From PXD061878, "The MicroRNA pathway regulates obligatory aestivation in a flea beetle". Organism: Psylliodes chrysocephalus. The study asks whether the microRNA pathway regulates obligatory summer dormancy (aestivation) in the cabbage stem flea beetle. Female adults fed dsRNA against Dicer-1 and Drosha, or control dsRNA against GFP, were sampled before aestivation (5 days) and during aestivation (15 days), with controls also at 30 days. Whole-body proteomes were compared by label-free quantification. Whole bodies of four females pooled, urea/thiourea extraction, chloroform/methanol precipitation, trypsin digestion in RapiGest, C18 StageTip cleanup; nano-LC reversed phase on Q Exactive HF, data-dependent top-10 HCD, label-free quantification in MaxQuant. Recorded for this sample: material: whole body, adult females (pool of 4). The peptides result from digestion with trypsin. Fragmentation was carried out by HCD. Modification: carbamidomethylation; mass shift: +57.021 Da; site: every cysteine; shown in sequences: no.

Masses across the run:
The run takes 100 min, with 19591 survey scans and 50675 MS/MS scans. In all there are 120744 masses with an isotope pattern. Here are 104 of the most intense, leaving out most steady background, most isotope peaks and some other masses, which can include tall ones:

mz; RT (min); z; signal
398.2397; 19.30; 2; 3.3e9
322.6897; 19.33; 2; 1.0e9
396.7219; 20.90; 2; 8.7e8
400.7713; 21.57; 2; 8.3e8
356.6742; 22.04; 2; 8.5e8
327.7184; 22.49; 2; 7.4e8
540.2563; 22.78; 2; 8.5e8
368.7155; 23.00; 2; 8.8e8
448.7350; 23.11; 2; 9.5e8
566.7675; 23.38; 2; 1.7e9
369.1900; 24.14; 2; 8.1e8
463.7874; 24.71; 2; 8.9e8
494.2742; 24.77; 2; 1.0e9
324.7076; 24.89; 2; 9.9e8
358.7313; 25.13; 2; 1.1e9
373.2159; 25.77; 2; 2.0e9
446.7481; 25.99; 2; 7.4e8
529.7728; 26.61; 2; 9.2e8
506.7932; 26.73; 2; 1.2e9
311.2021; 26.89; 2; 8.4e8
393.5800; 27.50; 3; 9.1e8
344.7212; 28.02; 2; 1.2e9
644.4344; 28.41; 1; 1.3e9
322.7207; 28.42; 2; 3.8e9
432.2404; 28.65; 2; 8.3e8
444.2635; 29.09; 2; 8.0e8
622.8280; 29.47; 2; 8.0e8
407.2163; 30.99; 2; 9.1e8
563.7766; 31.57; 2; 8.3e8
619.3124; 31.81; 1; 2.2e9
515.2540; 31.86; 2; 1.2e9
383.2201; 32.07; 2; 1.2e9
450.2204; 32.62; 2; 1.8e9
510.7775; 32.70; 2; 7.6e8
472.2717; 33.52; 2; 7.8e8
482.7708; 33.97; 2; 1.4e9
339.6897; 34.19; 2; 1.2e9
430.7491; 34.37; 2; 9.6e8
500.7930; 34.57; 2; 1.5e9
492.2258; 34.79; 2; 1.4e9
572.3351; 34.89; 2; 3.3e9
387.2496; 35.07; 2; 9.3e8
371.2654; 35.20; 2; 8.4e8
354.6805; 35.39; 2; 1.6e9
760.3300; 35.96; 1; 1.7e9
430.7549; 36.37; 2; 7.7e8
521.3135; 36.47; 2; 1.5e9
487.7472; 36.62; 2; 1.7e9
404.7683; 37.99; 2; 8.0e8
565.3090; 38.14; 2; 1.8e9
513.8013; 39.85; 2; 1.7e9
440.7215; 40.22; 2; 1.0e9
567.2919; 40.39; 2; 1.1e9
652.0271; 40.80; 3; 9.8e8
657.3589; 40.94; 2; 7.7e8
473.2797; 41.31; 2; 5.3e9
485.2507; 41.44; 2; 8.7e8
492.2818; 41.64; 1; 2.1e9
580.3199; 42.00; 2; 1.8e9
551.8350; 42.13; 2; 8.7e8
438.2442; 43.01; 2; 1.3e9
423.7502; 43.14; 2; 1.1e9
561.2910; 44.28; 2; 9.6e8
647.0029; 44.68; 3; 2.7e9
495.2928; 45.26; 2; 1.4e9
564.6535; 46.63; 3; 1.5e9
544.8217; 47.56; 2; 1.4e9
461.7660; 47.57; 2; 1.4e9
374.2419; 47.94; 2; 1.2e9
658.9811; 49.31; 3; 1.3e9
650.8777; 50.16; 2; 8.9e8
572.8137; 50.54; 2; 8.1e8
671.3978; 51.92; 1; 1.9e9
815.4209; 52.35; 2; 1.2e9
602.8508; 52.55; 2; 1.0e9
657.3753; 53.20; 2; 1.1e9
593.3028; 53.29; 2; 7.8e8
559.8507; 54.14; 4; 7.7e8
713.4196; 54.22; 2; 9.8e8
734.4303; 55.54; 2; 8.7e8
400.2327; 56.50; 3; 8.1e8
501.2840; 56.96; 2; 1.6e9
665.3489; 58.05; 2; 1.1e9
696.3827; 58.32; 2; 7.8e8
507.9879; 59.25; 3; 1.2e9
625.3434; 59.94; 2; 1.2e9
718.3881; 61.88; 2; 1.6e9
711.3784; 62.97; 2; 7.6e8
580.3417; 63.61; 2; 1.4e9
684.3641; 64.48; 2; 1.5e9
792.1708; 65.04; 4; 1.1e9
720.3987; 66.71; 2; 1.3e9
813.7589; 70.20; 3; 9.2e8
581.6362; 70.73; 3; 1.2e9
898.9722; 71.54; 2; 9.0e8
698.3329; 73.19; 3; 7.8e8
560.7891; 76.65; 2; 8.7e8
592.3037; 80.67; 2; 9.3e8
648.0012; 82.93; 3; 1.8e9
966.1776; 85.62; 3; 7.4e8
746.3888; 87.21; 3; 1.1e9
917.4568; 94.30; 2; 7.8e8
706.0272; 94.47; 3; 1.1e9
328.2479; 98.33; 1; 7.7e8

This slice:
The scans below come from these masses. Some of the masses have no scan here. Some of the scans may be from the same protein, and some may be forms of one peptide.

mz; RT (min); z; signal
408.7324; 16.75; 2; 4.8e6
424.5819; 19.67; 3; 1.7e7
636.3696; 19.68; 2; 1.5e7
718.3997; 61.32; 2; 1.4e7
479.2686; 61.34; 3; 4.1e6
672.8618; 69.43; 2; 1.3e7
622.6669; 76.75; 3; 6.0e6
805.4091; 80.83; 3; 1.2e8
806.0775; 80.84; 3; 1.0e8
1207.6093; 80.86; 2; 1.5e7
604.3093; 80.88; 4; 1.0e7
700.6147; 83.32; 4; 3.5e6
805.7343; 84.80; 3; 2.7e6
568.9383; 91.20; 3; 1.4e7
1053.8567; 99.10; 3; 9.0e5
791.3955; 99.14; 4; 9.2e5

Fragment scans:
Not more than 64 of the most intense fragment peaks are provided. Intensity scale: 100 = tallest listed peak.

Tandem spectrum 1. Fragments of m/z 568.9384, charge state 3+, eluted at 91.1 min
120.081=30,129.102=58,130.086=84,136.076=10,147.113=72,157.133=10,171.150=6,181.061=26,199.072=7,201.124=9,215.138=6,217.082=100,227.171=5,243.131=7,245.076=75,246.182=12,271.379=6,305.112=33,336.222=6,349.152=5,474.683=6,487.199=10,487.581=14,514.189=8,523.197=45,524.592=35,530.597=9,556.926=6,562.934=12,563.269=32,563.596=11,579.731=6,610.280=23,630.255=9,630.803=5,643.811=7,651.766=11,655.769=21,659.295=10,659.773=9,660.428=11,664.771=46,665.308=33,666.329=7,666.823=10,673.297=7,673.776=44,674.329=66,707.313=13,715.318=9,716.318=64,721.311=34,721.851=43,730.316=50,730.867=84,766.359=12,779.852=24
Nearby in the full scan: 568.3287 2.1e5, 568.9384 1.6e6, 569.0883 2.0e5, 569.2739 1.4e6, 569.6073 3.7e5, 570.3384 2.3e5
Shortlist:
1. DEISNFVSDLTSLVK with a calcium ion in place of two protons (+37.947 Da); the site is not settled 0.40
2. another sequence or form 0.60
Protein: Uncharacterized protein (PSYICH_LOCUS3231, A0A9P0CLP0), if the peptide is right
Peaks accounted for:
147.11  y1
246.18  y2
660.43  y6
630.80  y11++
674.33  y12++
730.87  y13++
487.58  y13+++
530.60  y14+++
245.08  b2
129.10  y1-H2O
130.09  y1-NH3
215.14  y4-NH3++
721.85  y13-H2O++
217.08  a2
562.93  precursor-H2O+++
563.27  precursor-NH3+++
201.12  int. IS
243.13  int. EI
349.15  int. SNF
120.08  imm. F

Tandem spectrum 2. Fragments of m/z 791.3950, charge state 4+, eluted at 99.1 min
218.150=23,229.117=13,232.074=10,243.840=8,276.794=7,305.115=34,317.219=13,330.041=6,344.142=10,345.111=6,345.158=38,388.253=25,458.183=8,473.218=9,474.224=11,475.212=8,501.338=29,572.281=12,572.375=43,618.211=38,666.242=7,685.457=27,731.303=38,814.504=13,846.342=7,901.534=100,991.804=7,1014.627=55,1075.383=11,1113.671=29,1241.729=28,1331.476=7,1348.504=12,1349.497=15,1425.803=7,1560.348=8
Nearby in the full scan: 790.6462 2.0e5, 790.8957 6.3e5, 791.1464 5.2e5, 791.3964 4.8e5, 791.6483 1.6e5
Shortlist:
1. DLDNCIDNDTGDILCAIQVISEIAIAVAK via the M+3 peak 0.90
2. DLDNCIDN[Deamidated]DTGDILCAIQVISEIAIAVAK via the M+2 peak 0.10
Protein: Uncharacterized protein (PSYICH_LOCUS3231, A0A9P0CLP0)
Peaks accounted for under the best match:
218.15  y2
317.22  y3
388.25  y4
501.34  y5
572.38  y6
685.46  y7
814.50  y8
901.53  y9
1014.63  y10
1113.67  y11
1241.73  y12
229.12  b2
344.14  b3
458.18  b4
618.21  b5
731.30  b6
846.34  b7
1075.38  b9
1348.50  b12
1331.48  b12-NH3
232.07  int. CA
345.16  int. LCA
473.22  int. CAIQ
1349.50  b12 isotope

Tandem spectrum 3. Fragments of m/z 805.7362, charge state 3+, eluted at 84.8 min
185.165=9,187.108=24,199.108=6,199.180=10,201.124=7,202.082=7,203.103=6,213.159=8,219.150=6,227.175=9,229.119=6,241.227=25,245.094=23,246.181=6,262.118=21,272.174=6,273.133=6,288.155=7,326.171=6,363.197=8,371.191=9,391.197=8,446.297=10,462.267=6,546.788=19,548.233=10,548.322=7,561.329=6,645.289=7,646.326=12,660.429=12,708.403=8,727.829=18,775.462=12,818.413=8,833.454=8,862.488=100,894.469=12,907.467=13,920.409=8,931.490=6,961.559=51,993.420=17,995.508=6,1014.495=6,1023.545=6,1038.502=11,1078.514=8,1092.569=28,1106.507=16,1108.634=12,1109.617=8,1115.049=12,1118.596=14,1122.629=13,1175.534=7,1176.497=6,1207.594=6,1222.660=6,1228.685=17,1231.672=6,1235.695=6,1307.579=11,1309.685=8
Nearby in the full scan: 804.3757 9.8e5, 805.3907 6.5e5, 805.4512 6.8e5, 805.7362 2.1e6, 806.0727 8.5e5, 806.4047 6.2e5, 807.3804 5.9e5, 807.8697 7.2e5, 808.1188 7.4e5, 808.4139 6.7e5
Shortlist: no confident match

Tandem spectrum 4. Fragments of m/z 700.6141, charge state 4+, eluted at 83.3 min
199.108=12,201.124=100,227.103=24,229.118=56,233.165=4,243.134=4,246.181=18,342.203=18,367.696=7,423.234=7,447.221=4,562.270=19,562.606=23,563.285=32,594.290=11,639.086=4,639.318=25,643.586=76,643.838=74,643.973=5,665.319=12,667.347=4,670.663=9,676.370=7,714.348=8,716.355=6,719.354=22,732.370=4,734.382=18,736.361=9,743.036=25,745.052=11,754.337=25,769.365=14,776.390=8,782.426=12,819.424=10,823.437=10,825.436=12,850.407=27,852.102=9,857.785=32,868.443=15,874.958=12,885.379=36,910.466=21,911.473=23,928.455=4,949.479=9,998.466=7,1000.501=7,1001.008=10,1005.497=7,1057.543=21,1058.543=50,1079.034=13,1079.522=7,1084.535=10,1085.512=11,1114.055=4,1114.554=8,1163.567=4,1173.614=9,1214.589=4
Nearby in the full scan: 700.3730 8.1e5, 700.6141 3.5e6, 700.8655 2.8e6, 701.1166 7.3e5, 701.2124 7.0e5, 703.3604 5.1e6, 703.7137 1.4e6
Shortlist:
1. DIPEINANLAPIRNDLPDFINAVVK with a calcium ion in place of two protons (+37.947 Da) (unlocalised) 0.40
2. another sequence or form 0.60
Protein: Uncharacterized protein (PSYICH_LOCUS3231, A0A9P0CLP0), if the peptide is right
Peaks accounted for:
246.18  y2
874.96  y15++
910.47  y16++
782.43  y21+++
825.44  y22+++
857.79  y23+++
229.12  b2
1005.50  b18++
1079.03  b19++
665.32  b6-NH3
736.36  b7-NH3
850.41  b8-NH3
201.12  a2
639.32  int. PEINAN

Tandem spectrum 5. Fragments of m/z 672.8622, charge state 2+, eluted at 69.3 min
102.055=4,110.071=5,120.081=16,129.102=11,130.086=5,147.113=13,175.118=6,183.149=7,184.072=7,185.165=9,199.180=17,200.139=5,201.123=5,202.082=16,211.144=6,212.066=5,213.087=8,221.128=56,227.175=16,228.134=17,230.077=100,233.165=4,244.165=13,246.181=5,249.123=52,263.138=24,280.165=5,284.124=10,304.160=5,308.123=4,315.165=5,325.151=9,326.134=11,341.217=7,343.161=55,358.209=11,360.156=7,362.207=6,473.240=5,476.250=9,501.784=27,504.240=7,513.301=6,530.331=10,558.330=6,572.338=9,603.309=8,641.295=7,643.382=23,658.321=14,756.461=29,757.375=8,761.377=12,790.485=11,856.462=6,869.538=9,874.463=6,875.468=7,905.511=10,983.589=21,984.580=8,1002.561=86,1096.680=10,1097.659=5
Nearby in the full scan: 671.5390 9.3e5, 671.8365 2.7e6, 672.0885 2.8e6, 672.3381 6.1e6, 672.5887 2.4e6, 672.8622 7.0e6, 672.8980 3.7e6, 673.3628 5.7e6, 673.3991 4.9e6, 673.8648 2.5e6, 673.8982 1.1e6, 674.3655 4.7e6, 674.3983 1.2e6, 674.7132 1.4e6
Shortlist:
1. NDLPDFINAVVK 0.99
Protein: Uncharacterized protein (PSYICH_LOCUS3231, A0A9P0CLP0)
Peaks accounted for:
147.11  y1
246.18  y2
530.33  y5
790.49  y7
905.51  y8
1002.56  y9
501.78  y9++
558.33  y10++
230.08  b2
343.16  b3
129.10  y1-H2O
130.09  y1-NH3
513.30  y5-NH3
212.07  b2-H2O
325.15  b3-H2O
326.13  b3-NH3
202.08  a2
315.17  a3
183.15  int. LP-CO
200.14  int. IN-CO
211.14  int. LP
213.09  int. PD
228.13  int. IN
360.16  int. PDF
473.24  int. LPDF
658.32  int. PDFINA
120.08  imm. F

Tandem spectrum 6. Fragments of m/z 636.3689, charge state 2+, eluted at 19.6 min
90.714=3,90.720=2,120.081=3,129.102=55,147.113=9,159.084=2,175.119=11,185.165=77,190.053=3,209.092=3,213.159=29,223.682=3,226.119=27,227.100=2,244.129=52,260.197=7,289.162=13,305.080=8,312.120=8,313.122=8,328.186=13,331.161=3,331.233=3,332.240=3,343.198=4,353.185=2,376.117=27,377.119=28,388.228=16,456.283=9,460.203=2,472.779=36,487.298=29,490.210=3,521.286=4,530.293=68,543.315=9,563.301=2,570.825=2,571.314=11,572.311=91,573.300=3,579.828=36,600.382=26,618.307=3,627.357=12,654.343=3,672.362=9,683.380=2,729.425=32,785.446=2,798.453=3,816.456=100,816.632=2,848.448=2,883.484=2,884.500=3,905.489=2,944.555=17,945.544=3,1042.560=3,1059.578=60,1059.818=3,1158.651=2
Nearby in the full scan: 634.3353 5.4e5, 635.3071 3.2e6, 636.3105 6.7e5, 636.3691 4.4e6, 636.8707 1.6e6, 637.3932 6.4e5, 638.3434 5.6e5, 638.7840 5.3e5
Shortlist:
1. IVDKSEIVVNR 0.99
Protein: Uncharacterized protein (PSYICH_LOCUS3231, A0A9P0CLP0)
Peaks accounted for:
175.12  y1
289.16  y2
388.23  y3
487.30  y4
600.38  y5
729.43  y6
816.46  y7
944.56  y8
472.78  y8++
1059.58  y9
530.29  y9++
1158.65  y10
579.83  y10++
213.16  b2
328.19  b3
456.28  b4
543.32  b5
672.36  b6
785.45  b7
884.50  b8
798.45  y7-H2O
1042.56  y9-NH3
521.29  y9-H2O++
570.83  y10-H2O++
571.31  y10-NH3++
654.34  b6-H2O
185.17  a2
627.36  precursor-H2O++
244.13  int. DK
331.16  int. DKS
343.20  int. VDK
460.20  int. DKSE

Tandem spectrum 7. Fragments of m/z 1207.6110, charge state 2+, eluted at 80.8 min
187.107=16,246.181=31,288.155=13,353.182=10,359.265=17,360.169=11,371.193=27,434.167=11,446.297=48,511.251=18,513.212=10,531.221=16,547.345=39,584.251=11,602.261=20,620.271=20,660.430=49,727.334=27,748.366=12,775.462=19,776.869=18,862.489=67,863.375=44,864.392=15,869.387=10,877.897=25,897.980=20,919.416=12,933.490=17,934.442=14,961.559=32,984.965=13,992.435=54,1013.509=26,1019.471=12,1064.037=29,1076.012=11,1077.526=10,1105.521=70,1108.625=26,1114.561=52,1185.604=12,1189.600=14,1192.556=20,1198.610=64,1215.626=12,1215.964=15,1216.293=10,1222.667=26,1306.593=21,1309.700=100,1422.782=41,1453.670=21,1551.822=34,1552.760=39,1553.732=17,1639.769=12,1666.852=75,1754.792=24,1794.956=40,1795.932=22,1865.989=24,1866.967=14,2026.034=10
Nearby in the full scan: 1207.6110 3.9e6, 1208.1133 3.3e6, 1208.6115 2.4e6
Shortlist:
1. SVTTCAKDEISNFVSDLTSLVK 0.99
Protein: Uncharacterized protein (PSYICH_LOCUS3231, A0A9P0CLP0)
Peaks accounted for:
246.18  y2
359.27  y3
446.30  y4
547.35  y5
660.43  y6
775.46  y7
862.49  y8
961.56  y9
1108.63  y10
1222.67  y11
1309.70  y12
1422.78  y13
1551.82  y14
1666.85  y15
1794.96  y16
897.98  y16++
1865.99  y17
933.49  y17++
2026.03  y18
1013.51  y18++
1064.04  y19++
1114.56  y20++
187.11  b2
288.16  b3
620.27  b6
748.37  b7
992.44  b9
1105.52  b10
1192.56  b11
1306.59  b12
1453.67  b13
727.33  b13++
776.87  b14++
1639.77  b15
1754.79  b16
877.90  b16++
934.44  b17++
984.97  b18++
371.19  b4-H2O
531.22  b5-H2O
602.26  b6-H2O
869.39  b16-NH3++
1019.47  b19-H2O++
1076.01  b20-H2O++
1077.53  a10
1198.61  precursor-H2O++
360.17  int. CAK
434.17  int. TTCA

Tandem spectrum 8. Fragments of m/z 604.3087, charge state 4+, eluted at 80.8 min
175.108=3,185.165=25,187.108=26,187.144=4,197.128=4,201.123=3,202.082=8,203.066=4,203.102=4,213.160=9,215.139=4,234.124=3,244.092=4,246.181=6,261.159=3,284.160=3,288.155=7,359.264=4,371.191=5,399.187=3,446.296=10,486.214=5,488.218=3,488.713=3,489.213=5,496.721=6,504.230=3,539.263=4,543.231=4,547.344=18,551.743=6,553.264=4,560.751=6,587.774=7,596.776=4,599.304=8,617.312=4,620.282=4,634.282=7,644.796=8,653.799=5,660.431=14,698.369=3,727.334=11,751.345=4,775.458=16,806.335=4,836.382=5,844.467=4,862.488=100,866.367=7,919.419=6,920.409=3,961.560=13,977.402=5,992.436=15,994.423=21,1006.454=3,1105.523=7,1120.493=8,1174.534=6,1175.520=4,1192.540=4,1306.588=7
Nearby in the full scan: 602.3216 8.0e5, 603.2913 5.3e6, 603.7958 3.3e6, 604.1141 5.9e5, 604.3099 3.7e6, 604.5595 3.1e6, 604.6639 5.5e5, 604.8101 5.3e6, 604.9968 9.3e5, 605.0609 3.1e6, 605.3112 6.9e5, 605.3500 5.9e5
Same neutral mass as scan 7, at another charge and at about the same time. Shared peaks include scan 7's y2, y3, y4, y5, y6, y7, y8 and y9.
Shortlist:
1. SVTTCAKDEISNFVSDLTSLVK 0.99
Protein: Uncharacterized protein (PSYICH_LOCUS3231, A0A9P0CLP0)
Peaks accounted for:
246.18  y2
359.26  y3
446.30  y4
547.34  y5
660.43  y6
775.46  y7
862.49  y8
961.56  y9
187.11  b2
288.16  b3
992.44  b9
496.72  b9++
1105.52  b10
553.26  b10++
1192.54  b11
596.78  b11++
1306.59  b12
653.80  b12++
727.33  b13++
215.14  y4-NH3++
844.47  y8-H2O
371.19  b4-H2O
1174.53  b11-H2O
1175.52  b11-NH3
587.77  b11-H2O++
644.80  b12-H2O++
175.11  int. TT-CO
185.17  int. LV-CO
201.12  int. VT
202.08  int. SN
203.07  int. SD
203.10  int. TT
213.16  int. LV

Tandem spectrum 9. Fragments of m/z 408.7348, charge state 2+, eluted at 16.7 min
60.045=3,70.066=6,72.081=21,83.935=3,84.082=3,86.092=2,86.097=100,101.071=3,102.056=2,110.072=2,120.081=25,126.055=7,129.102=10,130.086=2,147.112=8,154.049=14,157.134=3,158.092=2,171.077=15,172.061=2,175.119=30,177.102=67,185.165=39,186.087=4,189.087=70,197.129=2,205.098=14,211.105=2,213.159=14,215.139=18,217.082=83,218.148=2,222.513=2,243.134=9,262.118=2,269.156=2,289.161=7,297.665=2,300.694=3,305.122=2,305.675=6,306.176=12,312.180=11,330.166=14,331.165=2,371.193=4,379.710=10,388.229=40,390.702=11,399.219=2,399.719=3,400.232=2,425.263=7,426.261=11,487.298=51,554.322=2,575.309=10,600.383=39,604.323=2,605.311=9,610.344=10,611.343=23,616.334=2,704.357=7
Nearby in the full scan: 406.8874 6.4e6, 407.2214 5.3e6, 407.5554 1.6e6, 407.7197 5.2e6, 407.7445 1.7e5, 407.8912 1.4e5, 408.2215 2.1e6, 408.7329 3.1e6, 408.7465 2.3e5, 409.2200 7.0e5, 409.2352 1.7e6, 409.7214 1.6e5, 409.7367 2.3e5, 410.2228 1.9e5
Compared with scan 6, the neutral mass is about 455.27 Da lighter. Shared peaks include that scan's y1, y2, y3, y4 and y5.
Shortlist:
1. SEIVVNR 0.90
Protein: Uncharacterized protein (PSYICH_LOCUS3231, A0A9P0CLP0)
Peaks accounted for:
175.12  y1
289.16  y2
388.23  y3
487.30  y4
600.38  y5
300.69  y5++
217.08  b2
330.17  b3
158.09  y1-NH3
60.05  a1
189.09  a2
185.17  int. IV-CO
213.16  int. IV
215.14  int. EI-CO
243.13  int. EI
72.08  imm. V
86.10  imm. L/I
102.06  imm. E

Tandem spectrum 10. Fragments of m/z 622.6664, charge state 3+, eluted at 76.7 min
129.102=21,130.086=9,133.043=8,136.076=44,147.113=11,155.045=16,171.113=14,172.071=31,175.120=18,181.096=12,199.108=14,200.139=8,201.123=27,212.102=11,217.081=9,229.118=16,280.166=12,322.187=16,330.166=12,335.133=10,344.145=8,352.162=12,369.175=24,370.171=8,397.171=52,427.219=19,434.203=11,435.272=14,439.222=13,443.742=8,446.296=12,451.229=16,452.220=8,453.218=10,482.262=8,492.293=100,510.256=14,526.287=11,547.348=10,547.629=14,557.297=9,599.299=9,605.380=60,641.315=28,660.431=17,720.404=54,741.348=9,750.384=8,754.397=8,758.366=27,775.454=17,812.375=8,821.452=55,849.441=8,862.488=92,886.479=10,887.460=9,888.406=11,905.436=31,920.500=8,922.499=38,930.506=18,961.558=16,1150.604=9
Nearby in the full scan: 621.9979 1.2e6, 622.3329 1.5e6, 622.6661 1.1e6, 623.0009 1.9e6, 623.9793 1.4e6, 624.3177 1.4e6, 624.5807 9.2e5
Against scan 8, this peptide measures about 548.23 Da lighter. Recurring here: that scan's y4, y5, y6, y7, y8 and y9. Shifted by that mass, divided by the ion's charge: that scan's b10 to 557.30 (b5 here), b12 to 758.37 (b7 here), b13++ to 453.22 (b8++ here).
Shortlist:
1. AKDEISNFVSDLTSLVK 0.99
Protein: Uncharacterized protein (PSYICH_LOCUS3231, A0A9P0CLP0)
Peaks accounted for:
147.11  y1
446.30  y4
547.35  y5
660.43  y6
775.45  y7
862.49  y8
961.56  y9
200.14  b2
557.30  b5
758.37  b7
905.44  b8
453.22  b8++
129.10  y1-H2O
130.09  y1-NH3
741.35  b7-NH3
888.41  b8-NH3
330.17  int. EIS

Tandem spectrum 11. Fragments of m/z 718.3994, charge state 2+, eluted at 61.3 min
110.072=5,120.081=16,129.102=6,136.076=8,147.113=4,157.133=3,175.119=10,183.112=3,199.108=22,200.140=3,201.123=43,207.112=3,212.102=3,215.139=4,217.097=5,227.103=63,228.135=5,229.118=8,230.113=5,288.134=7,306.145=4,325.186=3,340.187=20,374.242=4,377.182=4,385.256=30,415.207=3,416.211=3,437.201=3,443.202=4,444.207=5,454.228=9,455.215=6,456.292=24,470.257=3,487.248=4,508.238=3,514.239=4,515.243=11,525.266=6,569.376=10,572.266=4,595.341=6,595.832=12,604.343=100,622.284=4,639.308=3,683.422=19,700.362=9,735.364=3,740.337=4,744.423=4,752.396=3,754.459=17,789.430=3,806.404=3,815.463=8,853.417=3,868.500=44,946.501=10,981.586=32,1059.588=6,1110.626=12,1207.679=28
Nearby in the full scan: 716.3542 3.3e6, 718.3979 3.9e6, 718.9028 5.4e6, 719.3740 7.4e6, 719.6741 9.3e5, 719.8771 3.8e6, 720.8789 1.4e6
Shortlist:
1. DIPEINANLAPIR 0.99
Protein: Uncharacterized protein (PSYICH_LOCUS3231, A0A9P0CLP0)
Peaks accounted for:
175.12  y1
385.26  y3
456.29  y4
569.38  y5
683.42  y6
754.46  y7
868.50  y8
981.59  y9
1110.63  y10
1207.68  y11
604.34  y11++
229.12  b2
455.22  b4
595.34  y11-H2O++
595.83  y11-NH3++
437.20  b4-H2O
735.36  b7-H2O
201.12  a2
199.11  int. PE-CO
200.14  int. IN-CO
227.10  int. PE
228.14  int. IN
340.19  int. IPE
454.23  int. PEIN
525.27  int. PEINA
639.31  int. PEINAN

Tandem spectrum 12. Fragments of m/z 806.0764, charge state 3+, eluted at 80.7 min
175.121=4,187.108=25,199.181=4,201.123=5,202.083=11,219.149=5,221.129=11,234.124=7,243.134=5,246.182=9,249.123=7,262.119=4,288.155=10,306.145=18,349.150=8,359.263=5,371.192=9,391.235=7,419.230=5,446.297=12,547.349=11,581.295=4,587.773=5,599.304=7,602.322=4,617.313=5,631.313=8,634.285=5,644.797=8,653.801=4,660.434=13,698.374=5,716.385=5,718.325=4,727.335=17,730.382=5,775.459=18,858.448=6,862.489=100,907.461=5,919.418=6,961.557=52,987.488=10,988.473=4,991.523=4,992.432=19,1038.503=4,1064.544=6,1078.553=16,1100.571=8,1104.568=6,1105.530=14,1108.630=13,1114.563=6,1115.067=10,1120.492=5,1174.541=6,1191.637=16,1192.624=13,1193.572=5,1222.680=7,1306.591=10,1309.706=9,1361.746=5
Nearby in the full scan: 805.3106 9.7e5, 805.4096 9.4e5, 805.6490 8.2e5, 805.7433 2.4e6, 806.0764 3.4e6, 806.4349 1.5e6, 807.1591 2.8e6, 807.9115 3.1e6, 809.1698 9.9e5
Shortlist:
1. SVTTCAKDEISNFVSDLTSLVK via the M+2 peak 0.99
Protein: Uncharacterized protein (PSYICH_LOCUS3231, A0A9P0CLP0)
Peaks accounted for:
246.18  y2
359.26  y3
446.30  y4
547.35  y5
660.43  y6
775.46  y7
862.49  y8
961.56  y9
1108.63  y10
1222.68  y11
1309.71  y12
1114.56  y20++
187.11  b2
288.16  b3
992.43  b9
1105.53  b10
1306.59  b12
653.80  b12++
727.34  b13++
371.19  b4-H2O
1174.54  b11-H2O
587.77  b11-H2O++
644.80  b12-H2O++
718.33  b13-H2O++
201.12  int. VT
202.08  int. SN
234.12  int. NF-CO
243.13  int. EI
262.12  int. NF
349.15  int. SNF
1115.07  y20++ isotope

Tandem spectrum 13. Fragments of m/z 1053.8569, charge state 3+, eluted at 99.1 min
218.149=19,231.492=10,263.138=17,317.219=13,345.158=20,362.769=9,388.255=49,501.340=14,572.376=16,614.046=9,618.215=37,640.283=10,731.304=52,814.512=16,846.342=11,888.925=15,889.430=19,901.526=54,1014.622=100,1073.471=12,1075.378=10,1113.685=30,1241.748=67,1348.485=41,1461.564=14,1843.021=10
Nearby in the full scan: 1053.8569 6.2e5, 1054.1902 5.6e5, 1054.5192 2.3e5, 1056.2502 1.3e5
Shortlist:
1. DLDNCIDNDTGDILCAIQVISEIAIAVAK 0.99
Protein: Uncharacterized protein (PSYICH_LOCUS3231, A0A9P0CLP0)
Peaks accounted for:
218.15  y2
317.22  y3
388.26  y4
501.34  y5
572.38  y6
814.51  y8
901.53  y9
1014.62  y10
1113.69  y11
1241.75  y12
618.22  b5
731.30  b6
846.34  b7
1075.38  b9
1348.49  b12
1461.56  b13
345.16  int. LCA

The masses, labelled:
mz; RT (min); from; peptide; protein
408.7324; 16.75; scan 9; SEIVVNR; Uncharacterized protein (A0A9P0CLP0)
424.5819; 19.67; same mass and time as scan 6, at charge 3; IVDKSEIVVNR; Uncharacterized protein (A0A9P0CLP0)
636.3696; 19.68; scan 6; IVDKSEIVVNR; Uncharacterized protein (A0A9P0CLP0)
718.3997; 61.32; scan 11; DIPEINANLAPIR; Uncharacterized protein (A0A9P0CLP0)
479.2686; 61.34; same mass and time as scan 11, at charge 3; DIPEINANLAPIR; Uncharacterized protein (A0A9P0CLP0)
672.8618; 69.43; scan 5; NDLPDFINAVVK; Uncharacterized protein (A0A9P0CLP0)
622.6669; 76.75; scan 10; AKDEISNFVSDLTSLVK; Uncharacterized protein (A0A9P0CLP0)
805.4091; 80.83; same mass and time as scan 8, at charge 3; SVTTCAKDEISNFVSDLTSLVK; Uncharacterized protein (A0A9P0CLP0)
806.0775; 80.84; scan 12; SVTTCAKDEISNFVSDLTSLVK via the M+2 peak; Uncharacterized protein (A0A9P0CLP0)
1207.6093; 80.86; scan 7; SVTTCAKDEISNFVSDLTSLVK; Uncharacterized protein (A0A9P0CLP0)
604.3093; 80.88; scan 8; SVTTCAKDEISNFVSDLTSLVK; Uncharacterized protein (A0A9P0CLP0)
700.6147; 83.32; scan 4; DIPEINANLAPIRNDLPDFINAVVK plus a calcium ion in place of two protons (+37.947 Da), site not determined (only a guess); Uncharacterized protein (A0A9P0CLP0), if the peptide is right
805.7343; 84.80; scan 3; not assigned; -
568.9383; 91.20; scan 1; DEISNFVSDLTSLVK + a calcium ion in place of two protons (+37.947 Da) (site open) (only a guess); Uncharacterized protein (A0A9P0CLP0), if the peptide is right
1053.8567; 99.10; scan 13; DLDNCIDNDTGDILCAIQVISEIAIAVAK; Uncharacterized protein (A0A9P0CLP0)
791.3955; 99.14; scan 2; DLDNCIDNDTGDILCAIQVISEIAIAVAK via the M+3 peak; Uncharacterized protein (A0A9P0CLP0)

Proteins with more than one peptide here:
- Scans 2, 5, 6, 7, 8, 9, 10, 11, 12 and 13: 7 peptides of Uncharacterized protein (PSYICH_LOCUS3231, A0A9P0CLP0). These scans cover residues 40-50, 127-148 and 163-216 of its 242 residues. Scans 1 and 4 may belong here too.